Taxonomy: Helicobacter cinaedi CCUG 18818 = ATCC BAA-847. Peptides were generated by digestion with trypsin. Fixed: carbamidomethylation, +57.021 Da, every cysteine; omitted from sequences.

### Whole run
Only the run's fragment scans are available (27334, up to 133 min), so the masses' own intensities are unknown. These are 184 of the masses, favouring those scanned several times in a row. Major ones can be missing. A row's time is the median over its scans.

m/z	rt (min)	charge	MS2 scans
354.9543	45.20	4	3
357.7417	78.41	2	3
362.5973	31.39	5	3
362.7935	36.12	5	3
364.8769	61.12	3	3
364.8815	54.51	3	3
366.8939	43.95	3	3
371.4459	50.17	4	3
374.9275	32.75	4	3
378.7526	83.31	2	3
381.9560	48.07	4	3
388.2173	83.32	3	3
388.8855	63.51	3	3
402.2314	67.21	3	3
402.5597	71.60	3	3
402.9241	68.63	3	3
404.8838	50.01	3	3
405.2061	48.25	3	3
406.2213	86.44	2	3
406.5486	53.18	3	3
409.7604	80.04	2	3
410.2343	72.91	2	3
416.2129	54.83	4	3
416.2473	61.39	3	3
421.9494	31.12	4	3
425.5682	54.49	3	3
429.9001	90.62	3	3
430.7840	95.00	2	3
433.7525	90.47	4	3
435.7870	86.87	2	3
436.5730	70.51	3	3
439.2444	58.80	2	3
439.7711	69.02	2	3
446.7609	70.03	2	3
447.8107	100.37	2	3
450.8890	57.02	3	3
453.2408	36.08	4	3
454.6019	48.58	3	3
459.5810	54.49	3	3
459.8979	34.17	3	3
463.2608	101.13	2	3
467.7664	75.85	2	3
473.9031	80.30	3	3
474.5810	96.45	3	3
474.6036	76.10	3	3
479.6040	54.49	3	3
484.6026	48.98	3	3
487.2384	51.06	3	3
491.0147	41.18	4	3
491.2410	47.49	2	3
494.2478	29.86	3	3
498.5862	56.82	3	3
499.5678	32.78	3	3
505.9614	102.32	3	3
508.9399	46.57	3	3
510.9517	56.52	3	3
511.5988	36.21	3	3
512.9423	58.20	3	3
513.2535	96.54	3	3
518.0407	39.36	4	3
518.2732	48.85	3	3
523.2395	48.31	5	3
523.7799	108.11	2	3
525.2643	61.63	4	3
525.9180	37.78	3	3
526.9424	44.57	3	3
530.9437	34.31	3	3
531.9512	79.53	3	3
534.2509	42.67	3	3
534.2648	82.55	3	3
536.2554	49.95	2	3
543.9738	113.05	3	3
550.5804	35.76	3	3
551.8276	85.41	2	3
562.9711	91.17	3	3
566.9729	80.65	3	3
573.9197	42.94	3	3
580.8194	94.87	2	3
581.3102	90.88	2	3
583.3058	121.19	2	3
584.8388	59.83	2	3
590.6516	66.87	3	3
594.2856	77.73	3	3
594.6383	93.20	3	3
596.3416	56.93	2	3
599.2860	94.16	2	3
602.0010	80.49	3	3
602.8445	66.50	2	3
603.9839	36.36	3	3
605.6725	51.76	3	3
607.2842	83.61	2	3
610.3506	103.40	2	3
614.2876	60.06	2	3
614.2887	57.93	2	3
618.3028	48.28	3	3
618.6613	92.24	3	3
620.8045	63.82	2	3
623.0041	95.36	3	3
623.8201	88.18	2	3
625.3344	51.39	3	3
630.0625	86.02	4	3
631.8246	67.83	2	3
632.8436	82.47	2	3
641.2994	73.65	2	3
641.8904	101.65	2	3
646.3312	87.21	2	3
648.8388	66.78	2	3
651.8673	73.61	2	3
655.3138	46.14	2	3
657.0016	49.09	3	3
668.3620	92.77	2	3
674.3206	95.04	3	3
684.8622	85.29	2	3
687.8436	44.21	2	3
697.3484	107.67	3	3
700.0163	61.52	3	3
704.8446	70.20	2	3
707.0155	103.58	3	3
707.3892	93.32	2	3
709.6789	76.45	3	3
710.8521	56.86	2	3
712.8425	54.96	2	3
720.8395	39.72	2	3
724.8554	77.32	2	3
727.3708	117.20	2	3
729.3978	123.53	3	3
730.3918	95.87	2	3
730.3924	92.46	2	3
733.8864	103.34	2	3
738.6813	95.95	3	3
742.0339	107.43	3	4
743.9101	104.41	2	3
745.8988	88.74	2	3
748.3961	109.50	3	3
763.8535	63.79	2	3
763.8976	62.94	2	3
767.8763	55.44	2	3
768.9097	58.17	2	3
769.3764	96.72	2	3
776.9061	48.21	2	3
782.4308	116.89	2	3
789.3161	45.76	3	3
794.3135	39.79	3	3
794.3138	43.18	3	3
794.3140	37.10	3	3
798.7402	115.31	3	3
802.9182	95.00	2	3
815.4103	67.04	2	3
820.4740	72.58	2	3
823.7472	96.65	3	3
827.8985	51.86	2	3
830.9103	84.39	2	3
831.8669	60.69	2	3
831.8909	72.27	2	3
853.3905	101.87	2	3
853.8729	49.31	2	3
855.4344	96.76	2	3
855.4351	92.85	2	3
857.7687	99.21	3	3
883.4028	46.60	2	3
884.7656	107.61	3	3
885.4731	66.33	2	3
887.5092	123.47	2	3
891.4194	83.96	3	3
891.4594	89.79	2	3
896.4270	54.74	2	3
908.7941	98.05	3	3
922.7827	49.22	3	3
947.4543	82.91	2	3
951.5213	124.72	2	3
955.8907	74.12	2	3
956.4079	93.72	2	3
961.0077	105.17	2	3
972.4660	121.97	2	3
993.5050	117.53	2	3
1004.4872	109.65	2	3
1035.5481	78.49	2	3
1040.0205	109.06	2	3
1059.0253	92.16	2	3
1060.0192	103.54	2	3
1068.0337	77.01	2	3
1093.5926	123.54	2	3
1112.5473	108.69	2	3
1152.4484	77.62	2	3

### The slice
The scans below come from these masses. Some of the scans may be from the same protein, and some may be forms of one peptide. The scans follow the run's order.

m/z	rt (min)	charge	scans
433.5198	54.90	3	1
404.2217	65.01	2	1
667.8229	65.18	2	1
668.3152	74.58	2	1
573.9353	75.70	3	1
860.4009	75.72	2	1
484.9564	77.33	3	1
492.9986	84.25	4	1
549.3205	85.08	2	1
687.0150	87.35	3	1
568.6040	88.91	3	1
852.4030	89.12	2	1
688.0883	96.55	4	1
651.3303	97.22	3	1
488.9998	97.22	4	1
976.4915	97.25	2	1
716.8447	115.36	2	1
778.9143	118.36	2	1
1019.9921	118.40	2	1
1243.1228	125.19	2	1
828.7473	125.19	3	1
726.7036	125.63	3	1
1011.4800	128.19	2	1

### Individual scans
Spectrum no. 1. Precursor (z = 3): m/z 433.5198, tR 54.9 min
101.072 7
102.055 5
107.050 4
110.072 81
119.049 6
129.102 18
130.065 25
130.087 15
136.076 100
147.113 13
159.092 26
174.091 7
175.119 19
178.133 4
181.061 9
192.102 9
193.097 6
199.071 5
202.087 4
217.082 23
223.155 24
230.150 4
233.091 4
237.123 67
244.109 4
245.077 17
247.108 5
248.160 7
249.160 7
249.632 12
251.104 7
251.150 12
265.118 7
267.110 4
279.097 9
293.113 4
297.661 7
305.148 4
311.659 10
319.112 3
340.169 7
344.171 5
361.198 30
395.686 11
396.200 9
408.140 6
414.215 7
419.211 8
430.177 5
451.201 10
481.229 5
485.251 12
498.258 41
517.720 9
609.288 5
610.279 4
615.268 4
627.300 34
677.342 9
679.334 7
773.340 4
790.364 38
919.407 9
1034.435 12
Annotation: 175.119: y1, 361.198: y2, 498.258: y3, 249.632: y3++, 627.300: y4, 790.364: y5, 395.686: y5++, 919.407: y6, 1034.435: y7, 517.720: y7++, 265.118: b2, 344.171: y2-NH3, 481.229: y3-NH3, 609.288: y4-H2O, 610.279: y4-NH3, 305.148: y4-H2O++, 773.340: y5-NH3, 451.201: y6-H2O++, 247.108: b2-H2O, 237.123: a2, 217.082: internal-DE-CO, 245.077: internal-DE, 251.104: internal-YD-CO, 267.110: internal-EH, 279.097: internal-YD, 293.113: internal-EY, 408.140: internal-YDE, 102.055: Imm-E, 110.072: Imm-H, 136.076: Imm-Y, 159.092: Imm-W
Peptide candidates:
1. TYDEYEHWR (confidence 0.99)
From: nitrite reductase (cytochrome; ammonia-forming) (HCBAA847_0635, A0AAI8MI23)
Probably mixed in: HIYAHGWWTK, 3+, precursor 433.55. Ions: 147.113: y1, 248.160: y2, 251.150: b2, 414.215: b3, 485.251: b4, 677.342: y5, 679.334: b6

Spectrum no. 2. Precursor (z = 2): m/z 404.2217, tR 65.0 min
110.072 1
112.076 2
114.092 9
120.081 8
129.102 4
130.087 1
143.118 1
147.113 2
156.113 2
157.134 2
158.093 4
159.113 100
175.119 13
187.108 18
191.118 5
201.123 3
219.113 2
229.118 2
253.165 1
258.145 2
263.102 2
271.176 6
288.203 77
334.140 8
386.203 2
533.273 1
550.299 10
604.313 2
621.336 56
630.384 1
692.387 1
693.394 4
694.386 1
Annotation: 175.119: y1, 288.203: y2, 550.299: y4, 621.336: y5, 187.108: b2, 258.145: b3, 158.093: y1-NH3, 271.176: y2-NH3, 386.203: y3-NH3, 533.273: y4-NH3, 604.313: y5-NH3, 159.113: a2, 191.118: internal-AF-CO, 201.123: internal-DL-CO, 219.113: internal-AF, 229.118: internal-DL, 263.102: internal-FD, 334.140: internal-AFD, 120.081: Imm-F
Peptide candidates:
1. SVAFDLR (confidence 0.98)
From: nitrite reductase (cytochrome; ammonia-forming) (HCBAA847_0635, A0AAI8MI23)

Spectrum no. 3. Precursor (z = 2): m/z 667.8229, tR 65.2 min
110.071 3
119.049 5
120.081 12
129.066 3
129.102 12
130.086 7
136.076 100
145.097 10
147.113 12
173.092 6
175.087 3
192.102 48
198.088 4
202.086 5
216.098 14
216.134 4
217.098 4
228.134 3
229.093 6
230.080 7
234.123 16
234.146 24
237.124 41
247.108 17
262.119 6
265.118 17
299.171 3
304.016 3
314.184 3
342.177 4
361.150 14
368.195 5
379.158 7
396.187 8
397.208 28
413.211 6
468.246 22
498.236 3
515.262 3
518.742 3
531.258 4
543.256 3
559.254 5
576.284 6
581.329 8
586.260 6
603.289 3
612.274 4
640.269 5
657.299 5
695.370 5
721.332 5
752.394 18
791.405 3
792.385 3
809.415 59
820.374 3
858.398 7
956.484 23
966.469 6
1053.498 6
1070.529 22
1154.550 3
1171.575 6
Annotation: 147.113: y1, 234.146: y2, 397.208: y3, 468.246: y4, 581.329: y5, 695.370: y6, 752.394: y7, 809.415: y8, 956.484: y9, 1070.529: y10, 1171.575: y11, 265.118: b2, 379.158: b3, 640.269: b6, 129.102: y1-H2O, 130.086: y1-NH3, 216.134: y2-H2O, 791.405: y8-H2O, 792.385: y8-NH3, 1053.498: y10-NH3, 1154.550: y11-NH3, 247.108: b2-H2O, 361.150: b3-H2O, 237.124: a2, 612.274: a6, 198.088: internal-TN-H2O, 216.098: internal-TN, 228.134: internal-NL, 229.093: internal-GGN, 234.123: internal-NF-CO, 262.119: internal-NF, 299.171: internal-NLA, 342.177: internal-GGNL, 120.081: Imm-F, 136.076: Imm-Y
Peptide candidates:
1. YTNFGGNLAYSK (confidence 0.99)
From: nitrite reductase (cytochrome; ammonia-forming) (HCBAA847_0635, A0AAI8MI23)

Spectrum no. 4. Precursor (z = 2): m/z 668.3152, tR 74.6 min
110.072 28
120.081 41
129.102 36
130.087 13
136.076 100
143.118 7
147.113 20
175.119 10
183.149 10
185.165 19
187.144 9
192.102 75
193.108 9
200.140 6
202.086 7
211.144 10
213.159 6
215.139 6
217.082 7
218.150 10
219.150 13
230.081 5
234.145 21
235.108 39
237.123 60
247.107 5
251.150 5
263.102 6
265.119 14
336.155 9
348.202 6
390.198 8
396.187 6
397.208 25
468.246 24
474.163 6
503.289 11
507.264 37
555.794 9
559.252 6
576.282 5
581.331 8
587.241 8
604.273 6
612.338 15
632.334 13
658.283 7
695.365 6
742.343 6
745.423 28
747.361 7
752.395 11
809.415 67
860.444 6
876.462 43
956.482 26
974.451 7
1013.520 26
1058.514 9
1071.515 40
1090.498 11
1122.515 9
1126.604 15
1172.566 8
Against scan 3, this peptide measures about 0.98 Da heavier. Recurring here: scan 3's y2, y3, y4, y5, y6, y7, y8 and y9. Moved by the same mass: scan 3's y10 to 1071.515, y11 to 1172.566.
Annotation: 147.113: y1, 234.145: y2, 397.208: y3, 468.246: y4, 581.331: y5, 695.365: y6, 752.395: y7, 809.415: y8, 956.482: y9, 1071.515: y10, 1172.566: y11, 265.119: b2, 129.102: y1-H2O, 130.087: y1-NH3, 247.107: b2-H2O, 237.123: a2, 217.082: internal-TN(+0.98), 235.108: internal-AY, 263.102: internal-N(+0.98)F, 120.081: Imm-F, 136.076: Imm-Y
Peptide candidates:
1. YTN(+0.98)FGGNLAYSK (confidence 0.99)
From: nitrite reductase (cytochrome; ammonia-forming) (HCBAA847_0635, A0AAI8MI23)

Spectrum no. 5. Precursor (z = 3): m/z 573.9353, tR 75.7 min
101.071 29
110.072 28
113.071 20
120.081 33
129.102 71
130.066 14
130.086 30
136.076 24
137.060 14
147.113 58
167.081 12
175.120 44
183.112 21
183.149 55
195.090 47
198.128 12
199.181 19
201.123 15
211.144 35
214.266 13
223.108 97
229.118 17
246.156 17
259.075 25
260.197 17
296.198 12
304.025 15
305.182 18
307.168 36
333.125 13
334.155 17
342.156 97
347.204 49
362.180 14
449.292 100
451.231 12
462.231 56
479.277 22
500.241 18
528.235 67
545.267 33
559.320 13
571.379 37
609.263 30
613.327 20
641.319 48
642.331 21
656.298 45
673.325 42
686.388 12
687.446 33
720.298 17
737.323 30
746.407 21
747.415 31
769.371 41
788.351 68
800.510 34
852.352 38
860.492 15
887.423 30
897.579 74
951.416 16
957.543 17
Annotation: 175.120: y1, 246.156: y2, 347.204: y3, 462.231: y4, 609.263: y5, 737.323: y6, 852.352: y7, 951.416: y8, 195.090: b2, 342.156: b3, 528.235: b4, 641.319: b5, 769.371: b6, 223.108: y4-NH3++, 545.267: y5-CH4SO, 673.325: y6-CH4SO, 720.298: y6-NH3, 788.351: y7-CH4SO, 887.423: y8-CH4SO, 500.241: a4, 613.327: a5, 101.071: Imm-Q, 110.072: Imm-H, 120.081: Imm-F
Peptide candidates:
1. GHFWIQVDQM(+15.99)DTAR (confidence 0.99)
From: nitrite reductase (cytochrome; ammonia-forming) (HCBAA847_0635, A0AAI8MI23)

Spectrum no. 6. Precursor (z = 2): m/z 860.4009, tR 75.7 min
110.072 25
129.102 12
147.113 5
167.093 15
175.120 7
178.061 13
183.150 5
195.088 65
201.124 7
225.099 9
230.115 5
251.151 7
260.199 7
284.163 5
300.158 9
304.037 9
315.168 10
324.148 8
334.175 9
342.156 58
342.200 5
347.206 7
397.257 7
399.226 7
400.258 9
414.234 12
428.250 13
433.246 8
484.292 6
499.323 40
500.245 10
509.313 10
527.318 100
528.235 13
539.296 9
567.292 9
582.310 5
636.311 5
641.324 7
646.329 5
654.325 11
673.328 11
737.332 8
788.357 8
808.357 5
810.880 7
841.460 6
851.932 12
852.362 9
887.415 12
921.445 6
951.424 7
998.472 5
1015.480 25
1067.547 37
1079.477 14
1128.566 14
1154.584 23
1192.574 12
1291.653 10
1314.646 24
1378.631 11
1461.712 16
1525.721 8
Same neutral mass as scan 5, at another charge and at about the same time. Shared peaks include that scan's b3, b4, b5, y1, y3, y6, y7 and y8.
Annotation: 175.120: y1, 347.206: y3, 737.332: y6, 852.362: y7, 951.424: y8, 1079.477: y9, 1192.574: y10, 1378.631: y11, 1525.721: y12, 195.088: b2, 342.156: b3, 528.235: b4, 641.324: b5, 673.328: y6-CH4SO, 788.357: y7-CH4SO, 1015.480: y9-CH4SO, 1128.566: y10-CH4SO, 1314.646: y11-CH4SO, 1461.712: y12-CH4SO, 324.148: b3-H2O, 167.093: a2, 500.245: a4, 110.072: Imm-H
Peptide candidates:
1. GHFWIQVDQM(+15.99)DTAR (confidence 0.99)
From: nitrite reductase (cytochrome; ammonia-forming) (HCBAA847_0635, A0AAI8MI23)

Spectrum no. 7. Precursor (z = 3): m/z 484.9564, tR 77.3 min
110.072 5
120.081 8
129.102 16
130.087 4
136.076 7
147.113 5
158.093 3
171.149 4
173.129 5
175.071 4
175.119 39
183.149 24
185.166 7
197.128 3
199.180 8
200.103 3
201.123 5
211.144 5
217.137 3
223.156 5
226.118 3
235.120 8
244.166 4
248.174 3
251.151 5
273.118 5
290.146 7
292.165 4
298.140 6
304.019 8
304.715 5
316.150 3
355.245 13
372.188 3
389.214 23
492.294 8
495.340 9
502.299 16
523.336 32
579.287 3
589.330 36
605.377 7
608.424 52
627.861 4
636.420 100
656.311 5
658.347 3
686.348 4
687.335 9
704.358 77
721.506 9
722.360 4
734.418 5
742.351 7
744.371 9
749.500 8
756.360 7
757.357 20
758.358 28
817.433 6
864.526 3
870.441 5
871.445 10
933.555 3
Annotation: 175.119: y1, 290.146: y2, 389.214: y3, 502.299: y4, 589.330: y5, 704.358: y6, 627.861: y11++, 355.245: b3, 523.336: b5, 636.420: b6, 749.500: b7, 864.526: b8, 158.093: y1-NH3, 273.118: y2-NH3, 372.188: y3-NH3, 686.348: y6-H2O, 687.335: y6-NH3, 933.555: b9-H2O, 171.149: a2, 495.340: a5, 608.424: a6, 721.506: a7, 173.129: internal-SL-CO, 201.123: internal-SL, 298.140: internal-IN(+0.98)S-H2O, 316.150: internal-IN(+0.98)S
Peptide candidates:
1. VVRPALIN(+0.98)SLVDR (confidence 0.99)
From: nitrite reductase (cytochrome; ammonia-forming) (HCBAA847_0635, A0AAI8MI23)

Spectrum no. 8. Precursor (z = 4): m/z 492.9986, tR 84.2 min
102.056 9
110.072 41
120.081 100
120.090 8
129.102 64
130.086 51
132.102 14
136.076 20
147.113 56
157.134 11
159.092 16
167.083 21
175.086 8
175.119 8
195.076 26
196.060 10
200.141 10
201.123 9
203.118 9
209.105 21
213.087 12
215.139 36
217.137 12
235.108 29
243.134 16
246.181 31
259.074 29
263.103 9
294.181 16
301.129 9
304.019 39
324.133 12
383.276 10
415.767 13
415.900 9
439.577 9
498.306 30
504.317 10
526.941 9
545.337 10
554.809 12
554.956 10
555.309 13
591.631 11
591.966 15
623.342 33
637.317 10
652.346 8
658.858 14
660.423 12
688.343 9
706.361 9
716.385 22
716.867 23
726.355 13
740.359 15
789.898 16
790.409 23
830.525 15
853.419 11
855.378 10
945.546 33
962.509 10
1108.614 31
Annotation: 147.113: y1, 294.181: y2, 504.317: y4, 660.423: y5, 830.525: y7, 415.767: y7++, 945.546: y8, 1108.614: y9, 554.809: y9++, 623.342: y10++, 415.900: y10+++, 658.858: y11++, 439.577: y11+++, 789.898: y13++, 526.941: y13+++, 243.134: b2, 129.102: y1-H2O, 130.086: y1-NH3, 215.139: a2, 209.105: internal-AH, 235.108: internal-FD-CO, 263.103: internal-FD, 301.129: internal-HY, 324.133: internal-DAH, 102.056: Imm-E, 110.072: Imm-H, 120.081: Imm-F, 136.076: Imm-Y, 555.309: y9++ isotope
Peptide candidates:
1. IEM(+15.99)FDAHYDAVRPIFK via the M+1 peak (confidence 0.99)
From: nitrite reductase (cytochrome; ammonia-forming) (HCBAA847_0635, A0AAI8MI23)

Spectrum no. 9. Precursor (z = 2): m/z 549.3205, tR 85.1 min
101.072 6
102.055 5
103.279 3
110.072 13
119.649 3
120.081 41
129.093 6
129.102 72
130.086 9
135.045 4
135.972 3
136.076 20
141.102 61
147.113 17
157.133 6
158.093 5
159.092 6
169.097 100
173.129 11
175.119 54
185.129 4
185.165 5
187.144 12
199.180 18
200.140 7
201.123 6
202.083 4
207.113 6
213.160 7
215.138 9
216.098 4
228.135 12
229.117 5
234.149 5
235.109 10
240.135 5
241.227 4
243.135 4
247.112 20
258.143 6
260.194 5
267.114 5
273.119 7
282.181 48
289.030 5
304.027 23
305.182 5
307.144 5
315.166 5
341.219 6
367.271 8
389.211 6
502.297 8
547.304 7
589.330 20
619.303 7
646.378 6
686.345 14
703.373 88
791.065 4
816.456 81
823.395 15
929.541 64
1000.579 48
Against scan 7, this peptide measures about 355.22 Da lighter. Recurring here: that scan's y1, y3, y4 and y5.
Annotation: 175.119: y1, 389.211: y3, 502.297: y4, 589.330: y5, 703.373: y6, 816.456: y7, 929.541: y8, 1000.579: y9, 169.097: b2, 282.181: b3, 158.093: y1-NH3, 273.119: y2-NH3, 686.345: y6-NH3, 141.102: a2, 157.133: internal-AL-CO, 173.129: internal-SL-CO, 185.129: internal-AL, 185.165: internal-LV-CO, 200.140: internal-IN-CO, 201.123: internal-SL, 202.083: internal-NS, 213.160: internal-LV, 228.135: internal-IN, 315.166: internal-INS, 341.219: internal-LIN
Peptide candidates:
1. PALINSLVDR (confidence 0.99)
From: nitrite reductase (cytochrome; ammonia-forming) (HCBAA847_0635, A0AAI8MI23)

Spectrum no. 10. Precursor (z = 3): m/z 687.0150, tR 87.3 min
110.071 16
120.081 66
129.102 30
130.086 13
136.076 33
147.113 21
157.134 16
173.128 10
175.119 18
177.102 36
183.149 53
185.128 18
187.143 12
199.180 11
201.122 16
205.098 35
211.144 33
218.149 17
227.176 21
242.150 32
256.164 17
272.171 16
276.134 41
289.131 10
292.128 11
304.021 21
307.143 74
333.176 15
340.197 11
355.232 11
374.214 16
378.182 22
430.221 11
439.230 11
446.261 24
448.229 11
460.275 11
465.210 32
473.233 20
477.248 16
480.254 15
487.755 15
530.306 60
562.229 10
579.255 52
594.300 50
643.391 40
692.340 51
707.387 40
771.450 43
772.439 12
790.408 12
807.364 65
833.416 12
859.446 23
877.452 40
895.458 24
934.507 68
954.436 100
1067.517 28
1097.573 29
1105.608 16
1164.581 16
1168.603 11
Annotation: 147.113: y1, 307.143: y2, 378.182: y3, 465.210: y4, 579.255: y5, 692.340: y6, 807.364: y7, 954.436: y8, 1067.517: y9, 1164.581: y10, 480.254: b4, 594.300: b5, 707.387: b6, 895.458: b8, 448.229: b8++, 1105.608: b10, 129.102: y1-H2O, 130.086: y1-NH3, 289.131: y2-H2O, 562.229: y5-NH3, 877.452: b8-H2O, 439.230: b8-H2O++, 487.755: b9-H2O++, 187.143: a2, 183.149: internal-PL-CO, 211.144: internal-PL, 110.071: Imm-H, 120.081: Imm-F
Peptide candidates:
1. ITQHNITSPLFDINSACK (confidence 0.99)
From: nitrite reductase (cytochrome; ammonia-forming) (HCBAA847_0635, A0AAI8MI23)
Probably mixed in: GFAYYQIGVAQR, 2+, precursor 686.85. Ions: 175.119: y1, 205.098: b2, 276.134: b3, 374.214: y3, 530.306: y5, 643.391: y6, 771.450: y7, 934.507: y8, 1097.573: y9, 1168.603: y10

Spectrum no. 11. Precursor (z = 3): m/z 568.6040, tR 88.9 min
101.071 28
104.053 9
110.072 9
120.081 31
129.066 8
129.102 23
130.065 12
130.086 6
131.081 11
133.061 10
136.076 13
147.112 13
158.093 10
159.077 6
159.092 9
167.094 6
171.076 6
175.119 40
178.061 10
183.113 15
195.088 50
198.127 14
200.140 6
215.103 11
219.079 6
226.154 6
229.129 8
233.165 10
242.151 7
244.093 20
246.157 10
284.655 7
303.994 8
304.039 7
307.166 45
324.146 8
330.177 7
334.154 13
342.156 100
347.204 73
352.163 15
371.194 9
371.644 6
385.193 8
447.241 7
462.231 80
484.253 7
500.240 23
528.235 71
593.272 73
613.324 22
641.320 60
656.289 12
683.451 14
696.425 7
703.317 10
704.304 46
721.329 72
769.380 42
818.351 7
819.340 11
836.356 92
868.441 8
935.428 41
Against scan 5, this peptide measures about 15.99 Da lighter. Shared peaks include scan 5's b3, b4, b5, b6, y1, y2, y3 and y4. Shifted by that mass: scan 5's y5 to 593.272, y6 to 721.329, y7 to 836.356, y8 to 935.428.
Annotation: 175.119: y1, 246.157: y2, 347.204: y3, 462.231: y4, 593.272: y5, 721.329: y6, 836.356: y7, 935.428: y8, 195.088: b2, 342.156: b3, 528.235: b4, 641.320: b5, 769.380: b6, 385.193: b6++, 868.441: b7, 158.093: y1-NH3, 229.129: y2-NH3, 330.177: y3-NH3, 703.317: y6-H2O, 704.304: y6-NH3, 352.163: y6-H2O++, 818.351: y7-H2O, 324.146: b3-H2O, 167.094: a2, 500.240: a4, 613.324: a5, 215.103: internal-VD, 242.151: internal-IQ, 244.093: internal-DQ, 334.154: internal-FW, 447.241: internal-FWI, 101.071: Imm-Q, 104.053: Imm-M, 110.072: Imm-H, 120.081: Imm-F, 159.092: Imm-W
Peptide candidates:
1. GHFWIQVDQMDTAR (confidence 0.99)
From: nitrite reductase (cytochrome; ammonia-forming) (HCBAA847_0635, A0AAI8MI23)

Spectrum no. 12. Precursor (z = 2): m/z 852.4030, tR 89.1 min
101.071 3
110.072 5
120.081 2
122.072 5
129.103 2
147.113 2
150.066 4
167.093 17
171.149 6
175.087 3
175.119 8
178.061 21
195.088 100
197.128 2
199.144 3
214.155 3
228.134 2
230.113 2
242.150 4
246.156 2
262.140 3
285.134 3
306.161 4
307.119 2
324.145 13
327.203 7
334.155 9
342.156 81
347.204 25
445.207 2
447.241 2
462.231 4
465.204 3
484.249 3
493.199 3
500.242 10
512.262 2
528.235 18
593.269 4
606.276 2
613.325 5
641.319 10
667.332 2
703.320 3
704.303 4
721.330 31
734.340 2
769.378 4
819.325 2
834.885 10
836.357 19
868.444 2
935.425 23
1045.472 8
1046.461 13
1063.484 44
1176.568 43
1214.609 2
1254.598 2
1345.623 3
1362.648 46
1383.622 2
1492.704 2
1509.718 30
The same neutral mass as scan 11, in a different charge state and at about the same time. The peaks in common include that scan's y1, y2, y3, y4, y5, y6, y7 and y8.
Annotation: 175.119: y1, 246.156: y2, 347.204: y3, 462.231: y4, 593.269: y5, 721.330: y6, 836.357: y7, 935.425: y8, 1063.484: y9, 1176.568: y10, 1362.648: y11, 1509.718: y12, 195.088: b2, 342.156: b3, 528.235: b4, 641.319: b5, 769.378: b6, 868.444: b7, 445.207: y4-NH3, 703.320: y6-H2O, 704.303: y6-NH3, 819.325: y7-NH3, 1045.472: y9-H2O, 1046.461: y9-NH3, 1345.623: y11-NH3, 324.145: b3-H2O, 167.093: a2, 500.242: a4, 613.325: a5, 214.155: internal-IQ-CO, 228.134: internal-QV, 242.150: internal-IQ, 285.134: internal-HF, 306.161: internal-FW-CO, 334.155: internal-FW, 447.241: internal-FWI, 101.071: Imm-Q, 110.072: Imm-H, 120.081: Imm-F
Peptide candidates:
1. GHFWIQVDQMDTAR (confidence 0.99)
From: nitrite reductase (cytochrome; ammonia-forming) (HCBAA847_0635, A0AAI8MI23)

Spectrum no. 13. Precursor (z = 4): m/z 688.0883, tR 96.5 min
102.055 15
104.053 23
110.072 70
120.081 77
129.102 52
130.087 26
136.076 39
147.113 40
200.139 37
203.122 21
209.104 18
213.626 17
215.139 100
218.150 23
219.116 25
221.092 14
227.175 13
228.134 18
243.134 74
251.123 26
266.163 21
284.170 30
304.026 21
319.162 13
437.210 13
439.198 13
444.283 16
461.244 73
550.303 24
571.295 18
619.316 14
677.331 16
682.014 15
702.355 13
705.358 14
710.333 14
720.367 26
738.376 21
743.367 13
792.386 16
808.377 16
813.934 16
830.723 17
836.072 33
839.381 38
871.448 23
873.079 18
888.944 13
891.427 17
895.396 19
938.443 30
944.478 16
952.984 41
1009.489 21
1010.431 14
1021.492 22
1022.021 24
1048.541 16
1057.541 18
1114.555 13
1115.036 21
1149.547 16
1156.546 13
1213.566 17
Annotation: 147.113: y1, 284.170: y2, 571.295: y4, 813.934: y13++, 871.448: y14++, 952.984: y15++, 1114.555: y18++, 743.367: y18+++, 792.386: y19+++, 836.072: y20+++, 243.134: b2, 129.102: y1-H2O, 130.087: y1-NH3, 720.367: y11-NH3++, 944.478: y15-NH3++, 1048.541: y17-NH3++, 215.139: a2, 209.104: internal-AH, 102.055: Imm-E, 104.053: Imm-M, 110.072: Imm-H, 120.081: Imm-F, 136.076: Imm-Y
Peptide candidates:
1. IEMFDAHYDAVRPIFKEDWTHK via the M+1 peak (confidence 0.90)
From: nitrite reductase (cytochrome; ammonia-forming) (HCBAA847_0635, A0AAI8MI23)

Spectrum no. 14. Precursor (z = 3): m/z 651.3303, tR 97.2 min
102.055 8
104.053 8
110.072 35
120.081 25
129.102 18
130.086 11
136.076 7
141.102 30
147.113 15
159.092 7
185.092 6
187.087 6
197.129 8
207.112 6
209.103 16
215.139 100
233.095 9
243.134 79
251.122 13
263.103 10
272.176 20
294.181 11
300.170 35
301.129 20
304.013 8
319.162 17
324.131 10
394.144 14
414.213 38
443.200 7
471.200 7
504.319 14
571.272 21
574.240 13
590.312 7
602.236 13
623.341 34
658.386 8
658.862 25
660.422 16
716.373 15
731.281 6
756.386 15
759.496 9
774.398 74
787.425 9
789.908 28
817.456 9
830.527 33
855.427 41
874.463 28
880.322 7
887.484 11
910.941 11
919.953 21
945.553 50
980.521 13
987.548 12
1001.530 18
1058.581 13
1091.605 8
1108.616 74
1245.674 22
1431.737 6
Annotation: 147.113: y1, 294.181: y2, 504.319: y4, 660.422: y5, 830.527: y7, 945.553: y8, 1108.616: y9, 1245.674: y10, 623.341: y10++, 658.862: y11++, 1431.737: y12, 716.373: y12++, 789.908: y13++, 855.427: y14++, 919.953: y15++, 243.134: b2, 129.102: y1-H2O, 130.086: y1-NH3, 910.941: y15-H2O++, 215.139: a2, 209.103: internal-AH, 263.103: internal-FD, 301.129: internal-HY, 324.131: internal-DAH, 394.144: internal-MFD, 471.200: internal-FDAH, 102.055: Imm-E, 104.053: Imm-M, 110.072: Imm-H, 120.081: Imm-F, 136.076: Imm-Y
Peptide candidates:
1. IEMFDAHYDAVRPIFK (confidence 0.99)
From: nitrite reductase (cytochrome; ammonia-forming) (HCBAA847_0635, A0AAI8MI23)

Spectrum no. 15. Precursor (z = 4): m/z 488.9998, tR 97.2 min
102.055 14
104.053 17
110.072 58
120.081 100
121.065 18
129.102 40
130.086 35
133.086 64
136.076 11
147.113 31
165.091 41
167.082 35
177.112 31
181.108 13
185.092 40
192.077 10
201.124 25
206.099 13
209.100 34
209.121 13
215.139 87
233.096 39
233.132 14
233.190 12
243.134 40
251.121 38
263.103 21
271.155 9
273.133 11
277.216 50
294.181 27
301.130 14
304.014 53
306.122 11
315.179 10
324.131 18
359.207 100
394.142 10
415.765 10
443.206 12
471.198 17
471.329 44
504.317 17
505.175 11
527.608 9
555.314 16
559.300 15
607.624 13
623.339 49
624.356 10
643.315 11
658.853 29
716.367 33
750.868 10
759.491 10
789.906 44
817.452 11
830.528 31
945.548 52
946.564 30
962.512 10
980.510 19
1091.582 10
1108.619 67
Annotation: 147.113: y1, 294.181: y2, 504.317: y4, 759.491: y6, 830.528: y7, 415.765: y7++, 945.548: y8, 1108.619: y9, 623.339: y10++, 658.853: y11++, 716.367: y12++, 789.906: y13++, 243.134: b2, 129.102: y1-H2O, 130.086: y1-NH3, 1091.582: y9-NH3, 215.139: a2, 263.103: internal-FD, 273.133: internal-HY-CO, 301.130: internal-HY, 324.131: internal-DAH, 394.142: internal-MFD, 471.198: internal-FDAH, 102.055: Imm-E, 104.053: Imm-M, 110.072: Imm-H, 120.081: Imm-F, 136.076: Imm-Y
Peptide candidates:
1. IEMFDAHYDAVRPIFK via the M+1 peak (confidence 0.99)
From: nitrite reductase (cytochrome; ammonia-forming) (HCBAA847_0635, A0AAI8MI23)

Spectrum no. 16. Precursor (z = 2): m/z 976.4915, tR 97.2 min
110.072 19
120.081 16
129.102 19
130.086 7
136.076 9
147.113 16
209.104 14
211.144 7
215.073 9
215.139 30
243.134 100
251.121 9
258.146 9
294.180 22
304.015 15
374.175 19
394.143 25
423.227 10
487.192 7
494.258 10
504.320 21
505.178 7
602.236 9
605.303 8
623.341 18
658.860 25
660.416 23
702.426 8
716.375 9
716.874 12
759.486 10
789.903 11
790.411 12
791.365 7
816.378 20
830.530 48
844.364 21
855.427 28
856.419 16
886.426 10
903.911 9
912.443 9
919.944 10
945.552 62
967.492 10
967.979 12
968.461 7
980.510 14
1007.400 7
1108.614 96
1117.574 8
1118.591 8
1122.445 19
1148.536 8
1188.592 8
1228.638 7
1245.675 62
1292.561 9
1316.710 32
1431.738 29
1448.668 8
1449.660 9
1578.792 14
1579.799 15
The same neutral mass as scan 14, at another charge and at about the same time. The peaks in common include that scan's y10, y10++, y11++, y12, y12++, y13++, y14++ and y15++.
Annotation: 147.113: y1, 294.180: y2, 504.320: y4, 660.416: y5, 759.486: y6, 830.530: y7, 945.552: y8, 1108.614: y9, 1245.675: y10, 623.341: y10++, 1316.710: y11, 658.860: y11++, 1431.738: y12, 716.375: y12++, 1578.792: y13, 789.903: y13++, 855.427: y14++, 919.944: y15++, 243.134: b2, 374.175: b3, 844.364: b7, 1122.445: b9, 1292.561: b11, 1448.668: b12, 129.102: y1-H2O, 130.086: y1-NH3, 1228.638: y10-NH3, 215.139: a2, 967.492: precursor-H2O++, 967.979: precursor-NH3++, 209.104: internal-AH, 211.144: internal-PI, 394.143: internal-MFD, 487.192: internal-DAHY, 110.072: Imm-H, 120.081: Imm-F, 136.076: Imm-Y, 716.874: y12++ isotope, 790.411: y13++ isotope, 1449.660: b12 isotope, 1579.799: y13 isotope
Peptide candidates:
1. IEMFDAHYDAVRPIFK (confidence 0.99)
From: nitrite reductase (cytochrome; ammonia-forming) (HCBAA847_0635, A0AAI8MI23)

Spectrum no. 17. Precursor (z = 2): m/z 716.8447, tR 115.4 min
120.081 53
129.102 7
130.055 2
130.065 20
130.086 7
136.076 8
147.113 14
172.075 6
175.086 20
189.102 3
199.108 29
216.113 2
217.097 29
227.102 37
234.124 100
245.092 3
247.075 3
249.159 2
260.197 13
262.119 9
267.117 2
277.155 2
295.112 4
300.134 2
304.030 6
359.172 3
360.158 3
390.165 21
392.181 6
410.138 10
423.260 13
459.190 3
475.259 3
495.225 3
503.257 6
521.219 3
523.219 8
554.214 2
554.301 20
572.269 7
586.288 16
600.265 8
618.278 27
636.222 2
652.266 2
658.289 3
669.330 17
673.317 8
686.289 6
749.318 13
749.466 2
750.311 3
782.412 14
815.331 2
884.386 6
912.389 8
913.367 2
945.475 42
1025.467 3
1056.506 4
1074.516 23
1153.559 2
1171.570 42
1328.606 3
Annotation: 147.113: y1, 260.197: y2, 423.260: y3, 554.301: y4, 669.330: y5, 782.412: y6, 945.475: y7, 1074.516: y8, 1171.570: y9, 586.288: y9++, 262.119: b2, 359.172: b3, 129.102: y1-H2O, 130.086: y1-NH3, 1056.506: y8-H2O, 1153.559: y9-H2O, 245.092: b2-NH3, 234.124: a2, 199.108: internal-PE-CO, 227.102: internal-PE, 247.075: internal-DM, 249.159: internal-YL-CO, 267.117: internal-MY-CO, 277.155: internal-YL, 295.112: internal-MY, 360.158: internal-LDM, 390.165: internal-PEY, 392.181: internal-YLD, 410.138: internal-DMY, 523.219: internal-YLDM, 618.278: internal-PEYLD, 749.318: internal-PEYLDM, 120.081: Imm-F, 136.076: Imm-Y
Peptide candidates:
1. NFPEYLDMYLK (confidence 0.99)
From: nitrite reductase (cytochrome; ammonia-forming) (HCBAA847_0635, A0AAI8MI23)

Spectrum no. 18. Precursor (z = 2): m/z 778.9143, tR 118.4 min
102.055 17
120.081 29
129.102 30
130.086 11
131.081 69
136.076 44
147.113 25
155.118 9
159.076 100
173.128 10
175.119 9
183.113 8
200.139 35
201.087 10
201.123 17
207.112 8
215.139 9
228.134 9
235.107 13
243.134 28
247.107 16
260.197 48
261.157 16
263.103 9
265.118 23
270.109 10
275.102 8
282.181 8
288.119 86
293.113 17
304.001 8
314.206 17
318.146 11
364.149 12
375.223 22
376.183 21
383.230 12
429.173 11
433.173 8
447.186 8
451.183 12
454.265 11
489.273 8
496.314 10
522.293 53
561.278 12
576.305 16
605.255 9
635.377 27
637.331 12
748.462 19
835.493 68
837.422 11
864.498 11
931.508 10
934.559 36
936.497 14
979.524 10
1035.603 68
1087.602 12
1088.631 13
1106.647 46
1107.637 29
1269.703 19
Annotation: 147.113: y1, 260.197: y2, 375.223: y3, 522.293: y4, 635.377: y5, 748.462: y6, 835.493: y7, 934.559: y8, 1035.603: y9, 1106.647: y10, 1269.703: y11, 159.076: b2, 288.119: b3, 451.183: b4, 129.102: y1-H2O, 130.086: y1-NH3, 1088.631: y10-H2O, 270.109: b3-H2O, 433.173: b4-H2O, 605.255: b6-H2O, 131.081: a2, 173.128: internal-TV-CO, 183.113: internal-TV-H2O, 201.087: internal-AE, 201.123: internal-TV, 207.112: internal-YA-CO, 235.107: internal-YA, 263.103: internal-FD, 265.118: internal-EY-CO, 275.102: internal-EY-H2O, 293.113: internal-EY, 314.206: internal-SLI, 364.149: internal-AEY, 489.273: internal-LIFD, 102.055: Imm-E, 120.081: Imm-F, 136.076: Imm-Y
Peptide candidates:
1. SAEYATVSLIFDIK (confidence 0.99)
From: nitrite reductase (cytochrome; ammonia-forming) (HCBAA847_0635, A0AAI8MI23)

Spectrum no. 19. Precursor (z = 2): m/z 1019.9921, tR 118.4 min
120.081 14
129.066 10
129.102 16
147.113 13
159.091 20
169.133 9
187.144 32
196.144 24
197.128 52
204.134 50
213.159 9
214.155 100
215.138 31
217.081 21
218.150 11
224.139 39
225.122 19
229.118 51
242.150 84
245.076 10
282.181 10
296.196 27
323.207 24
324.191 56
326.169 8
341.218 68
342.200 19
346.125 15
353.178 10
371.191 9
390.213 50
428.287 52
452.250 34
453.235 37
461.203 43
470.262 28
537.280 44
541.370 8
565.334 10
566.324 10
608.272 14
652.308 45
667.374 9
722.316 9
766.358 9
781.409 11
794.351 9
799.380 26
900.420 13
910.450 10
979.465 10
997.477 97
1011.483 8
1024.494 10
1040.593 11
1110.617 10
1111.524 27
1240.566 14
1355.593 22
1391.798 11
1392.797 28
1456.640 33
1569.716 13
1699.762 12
Annotation: 147.113: y1, 204.134: y2, 390.213: y3, 537.280: y4, 652.308: y5, 799.380: y6, 900.420: y7, 997.477: y8, 1111.524: y9, 1240.566: y10, 1355.593: y11, 1456.640: y12, 1569.716: y13, 242.150: b2, 341.218: b3, 470.262: b4, 129.102: y1-H2O, 979.465: y8-H2O, 224.139: b2-H2O, 225.122: b2-NH3, 323.207: b3-H2O, 324.191: b3-NH3, 452.250: b4-H2O, 453.235: b4-NH3, 565.334: b5-H2O, 566.324: b5-NH3, 667.374: b6-NH3, 781.409: b7-H2O, 910.450: b8-H2O, 1024.494: b9-H2O, 214.155: a2, 1011.483: precursor-NH3++, 187.144: internal-LT-CO, 197.128: internal-LT-H2O, 213.159: internal-LV, 215.138: internal-LT, 217.081: internal-TD, 229.118: internal-VE, 245.076: internal-DE, 342.200: internal-LVE, 346.125: internal-TDE, 461.203: internal-PTFD, 608.272: internal-PTFDF, 794.351: internal-PTFDFW, 120.081: Imm-F, 159.091: Imm-W
Peptide candidates:
1. QLVELTDENPTFDFWGK (confidence 0.99)
From: nitrite reductase (cytochrome; ammonia-forming) (HCBAA847_0635, A0AAI8MI23)

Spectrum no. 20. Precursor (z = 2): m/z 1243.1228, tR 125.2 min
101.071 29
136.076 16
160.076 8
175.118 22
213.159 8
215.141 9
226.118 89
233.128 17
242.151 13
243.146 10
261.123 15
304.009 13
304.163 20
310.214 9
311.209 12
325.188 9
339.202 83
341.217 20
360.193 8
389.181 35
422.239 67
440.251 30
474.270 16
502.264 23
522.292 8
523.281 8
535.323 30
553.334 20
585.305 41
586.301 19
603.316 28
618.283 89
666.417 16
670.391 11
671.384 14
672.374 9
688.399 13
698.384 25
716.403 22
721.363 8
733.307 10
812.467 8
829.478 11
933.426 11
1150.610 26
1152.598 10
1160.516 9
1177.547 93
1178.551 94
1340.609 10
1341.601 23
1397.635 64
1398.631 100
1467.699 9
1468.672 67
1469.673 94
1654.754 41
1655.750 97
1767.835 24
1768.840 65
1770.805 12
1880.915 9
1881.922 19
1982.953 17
Annotation: 175.118: y1, 304.163: y2, 618.283: y5, 733.307: y6, 933.426: y8, 1177.547: y10, 1340.609: y11, 1397.635: y12, 1468.672: y13, 1654.754: y14, 1767.835: y15, 1880.915: y16, 261.123: b2, 389.181: b3, 502.264: b4, 603.316: b5, 716.403: b6, 829.478: b7, 1160.516: y10-NH3, 585.305: b5-H2O, 698.384: b6-H2O, 233.128: a2, 474.270: a4, 688.399: a6, 339.202: internal-PQL, 440.251: internal-PQLT, 553.334: internal-PQLTI, 666.417: internal-PQLTIL, 101.071: Imm-Q, 136.076: Imm-Y, 1178.551: y10 isotope, 1341.601: y11 isotope, 1398.631: y12 isotope, 1469.673: y13 isotope, 1655.750: y14 isotope, 1768.840: y15 isotope, 1881.922: y16 isotope
Peptide candidates:
1. YPQLTILWAGYPFSLDANEER via the M+2 peak (confidence 0.99)
From: nitrite reductase (cytochrome; ammonia-forming) (HCBAA847_0635, A0AAI8MI23)

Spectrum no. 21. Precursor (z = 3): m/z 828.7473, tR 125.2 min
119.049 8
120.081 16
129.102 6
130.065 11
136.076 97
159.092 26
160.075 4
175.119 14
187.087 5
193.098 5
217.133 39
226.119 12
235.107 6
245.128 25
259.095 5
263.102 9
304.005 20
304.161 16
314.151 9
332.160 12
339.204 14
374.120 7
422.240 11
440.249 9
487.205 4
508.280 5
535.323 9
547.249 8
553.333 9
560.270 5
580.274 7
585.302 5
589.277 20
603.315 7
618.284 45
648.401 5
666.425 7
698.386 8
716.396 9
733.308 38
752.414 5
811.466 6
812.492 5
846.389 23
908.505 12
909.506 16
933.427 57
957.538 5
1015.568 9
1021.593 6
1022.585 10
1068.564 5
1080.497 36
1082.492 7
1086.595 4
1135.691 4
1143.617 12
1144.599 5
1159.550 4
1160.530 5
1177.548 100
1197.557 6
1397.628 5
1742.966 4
Annotation: 175.119: y1, 304.161: y2, 547.249: y4, 618.284: y5, 733.308: y6, 846.389: y7, 933.427: y8, 1080.497: y9, 1177.548: y10, 589.277: y10++, 1397.628: y12, 603.315: b5, 716.396: b6, 1015.568: b8, 1086.595: b9, 1143.617: b10, 1159.550: y10-H2O, 1160.530: y10-NH3, 580.274: y10-H2O++, 585.302: b5-H2O, 698.386: b6-H2O, 811.466: b7-H2O, 217.133: internal-PF-CO, 226.119: internal-PQ, 235.107: internal-FS, 245.128: internal-PF, 259.095: internal-EE, 314.151: internal-PFS-H2O, 332.160: internal-PFS, 339.204: internal-PQL, 440.249: internal-PQLT, 553.333: internal-PQLTI, 560.270: internal-PFSLD, 120.081: Imm-F, 136.076: Imm-Y, 159.092: Imm-W
Peptide candidates:
1. YPQLTILWAGYPFSLDANEER via the M+1 peak (confidence 0.99)
From: nitrite reductase (cytochrome; ammonia-forming) (HCBAA847_0635, A0AAI8MI23)

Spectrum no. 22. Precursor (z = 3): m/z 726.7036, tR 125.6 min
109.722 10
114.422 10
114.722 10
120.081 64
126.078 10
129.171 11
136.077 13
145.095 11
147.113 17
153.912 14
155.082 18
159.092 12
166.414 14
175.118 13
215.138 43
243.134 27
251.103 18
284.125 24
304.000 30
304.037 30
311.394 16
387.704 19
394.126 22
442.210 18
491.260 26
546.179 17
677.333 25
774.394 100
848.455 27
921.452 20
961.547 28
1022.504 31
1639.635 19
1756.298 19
Annotation: 147.113: y1, 491.260: y4, 677.333: y5, 774.394: y6, 387.704: y6++, 921.452: y7, 1022.504: y8, 155.082: b2-H2O, 284.125: b3-H2O, 145.095: a2, 215.138: internal-LT, 243.134: internal-EI, 442.210: internal-PWSA, 120.081: Imm-F, 159.092: Imm-W
Peptide candidates:
1. ATEIEVDGINLTFPWSAWK via the M+1 peak (confidence 0.90)
From: nitrite reductase (cytochrome; ammonia-forming) (HCBAA847_0635, A0AAI8MI23)

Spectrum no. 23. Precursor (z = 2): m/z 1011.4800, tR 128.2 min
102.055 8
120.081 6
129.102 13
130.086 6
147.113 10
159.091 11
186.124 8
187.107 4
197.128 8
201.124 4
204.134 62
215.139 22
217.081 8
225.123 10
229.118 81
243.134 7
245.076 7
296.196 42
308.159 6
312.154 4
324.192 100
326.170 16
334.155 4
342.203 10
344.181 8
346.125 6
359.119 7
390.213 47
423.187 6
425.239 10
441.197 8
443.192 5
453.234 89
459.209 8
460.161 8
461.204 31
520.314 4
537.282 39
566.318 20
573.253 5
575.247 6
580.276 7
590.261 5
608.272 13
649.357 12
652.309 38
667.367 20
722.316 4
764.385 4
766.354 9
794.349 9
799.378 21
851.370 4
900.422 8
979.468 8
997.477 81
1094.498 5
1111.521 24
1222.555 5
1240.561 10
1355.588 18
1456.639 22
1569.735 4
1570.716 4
Relative to scan 19, the neutral mass is about 17.02 Da lighter. The peaks in common include scan 19's y6, y7, y8, y9, y10, y11, y12 and y13. Shifted by that mass: that scan's b2 to 225.123, b3 to 324.192, b4 to 453.234.
Annotation: 147.113: y1, 204.134: y2, 390.213: y3, 537.282: y4, 652.309: y5, 799.378: y6, 900.422: y7, 997.477: y8, 1111.521: y9, 1240.561: y10, 1355.588: y11, 1456.639: y12, 1569.735: y13, 225.123: b2, 324.192: b3, 453.234: b4, 566.318: b5, 667.367: b6, 129.102: y1-H2O, 130.086: y1-NH3, 186.124: y2-H2O, 187.107: y2-NH3, 979.468: y8-H2O, 1094.498: y9-NH3, 1222.555: y10-H2O, 649.357: b6-H2O, 764.385: b7-H2O, 197.128: a2, 296.196: a3, 425.239: a4, 201.124: internal-VE-CO, 215.139: internal-LT, 217.081: internal-TD, 229.118: internal-VE, 243.134: internal-EL, 245.076: internal-DE, 326.170: internal-ELT-H2O, 334.155: internal-FW, 342.203: internal-LVE, 344.181: internal-ELT, 346.125: internal-TDE, 359.119: internal-DEN, 459.209: internal-ELTD, 461.204: internal-PTFD, 608.272: internal-PTFDF, 794.349: internal-PTFDFW, 102.055: Imm-E, 120.081: Imm-F, 159.091: Imm-W
Peptide candidates:
1. (-17.03)-QLVELTDENPTFDFWGK (confidence 0.99)
From: nitrite reductase (cytochrome; ammonia-forming) (HCBAA847_0635, A0AAI8MI23)

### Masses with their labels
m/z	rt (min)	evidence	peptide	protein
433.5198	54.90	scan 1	TYDEYEHWR	nitrite reductase (cytochrome; ammonia-forming) (A0AAI8MI23)
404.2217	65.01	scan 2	SVAFDLR	nitrite reductase (cytochrome; ammonia-forming) (A0AAI8MI23)
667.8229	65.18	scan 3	YTNFGGNLAYSK	nitrite reductase (cytochrome; ammonia-forming) (A0AAI8MI23)
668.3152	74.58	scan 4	YTN(+0.98)FGGNLAYSK	nitrite reductase (cytochrome; ammonia-forming) (A0AAI8MI23)
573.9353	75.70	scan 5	GHFWIQVDQM(+15.99)DTAR	nitrite reductase (cytochrome; ammonia-forming) (A0AAI8MI23)
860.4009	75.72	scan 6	GHFWIQVDQM(+15.99)DTAR	nitrite reductase (cytochrome; ammonia-forming) (A0AAI8MI23)
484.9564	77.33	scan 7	VVRPALIN(+0.98)SLVDR	nitrite reductase (cytochrome; ammonia-forming) (A0AAI8MI23)
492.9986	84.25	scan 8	IEM(+15.99)FDAHYDAVRPIFK via the M+1 peak	nitrite reductase (cytochrome; ammonia-forming) (A0AAI8MI23)
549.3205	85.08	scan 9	PALINSLVDR	nitrite reductase (cytochrome; ammonia-forming) (A0AAI8MI23)
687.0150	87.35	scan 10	ITQHNITSPLFDINSACK	nitrite reductase (cytochrome; ammonia-forming) (A0AAI8MI23)
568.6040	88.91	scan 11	GHFWIQVDQMDTAR	nitrite reductase (cytochrome; ammonia-forming) (A0AAI8MI23)
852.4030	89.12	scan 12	GHFWIQVDQMDTAR	nitrite reductase (cytochrome; ammonia-forming) (A0AAI8MI23)
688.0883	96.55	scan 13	IEMFDAHYDAVRPIFKEDWTHK via the M+1 peak	nitrite reductase (cytochrome; ammonia-forming) (A0AAI8MI23)
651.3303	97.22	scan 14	IEMFDAHYDAVRPIFK	nitrite reductase (cytochrome; ammonia-forming) (A0AAI8MI23)
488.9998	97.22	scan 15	IEMFDAHYDAVRPIFK via the M+1 peak	nitrite reductase (cytochrome; ammonia-forming) (A0AAI8MI23)
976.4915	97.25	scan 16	IEMFDAHYDAVRPIFK	nitrite reductase (cytochrome; ammonia-forming) (A0AAI8MI23)
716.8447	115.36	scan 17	NFPEYLDMYLK	nitrite reductase (cytochrome; ammonia-forming) (A0AAI8MI23)
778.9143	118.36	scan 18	SAEYATVSLIFDIK	nitrite reductase (cytochrome; ammonia-forming) (A0AAI8MI23)
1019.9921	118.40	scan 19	QLVELTDENPTFDFWGK	nitrite reductase (cytochrome; ammonia-forming) (A0AAI8MI23)
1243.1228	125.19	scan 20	YPQLTILWAGYPFSLDANEER via the M+2 peak	nitrite reductase (cytochrome; ammonia-forming) (A0AAI8MI23)
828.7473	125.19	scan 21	YPQLTILWAGYPFSLDANEER via the M+1 peak	nitrite reductase (cytochrome; ammonia-forming) (A0AAI8MI23)
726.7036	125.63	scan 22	ATEIEVDGINLTFPWSAWK via the M+1 peak	nitrite reductase (cytochrome; ammonia-forming) (A0AAI8MI23)
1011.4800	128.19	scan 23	(-17.03)-QLVELTDENPTFDFWGK	nitrite reductase (cytochrome; ammonia-forming) (A0AAI8MI23)

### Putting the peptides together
- Scans 1, 2, 3, 4, 5, 6, 7, 8, 9, 10, 11, 12, 13, 14, 15, 16, 17, 18, 19, 20, 21, 22 and 23: 14 peptides of nitrite reductase (cytochrome; ammonia-forming) (HCBAA847_0635, A0AAI8MI23). These scans cover residues 43-70, 78-89, 93-127, 222-234, 294-302, 307-325, 332-353, 398-415 and 435-455 of its 616 residues.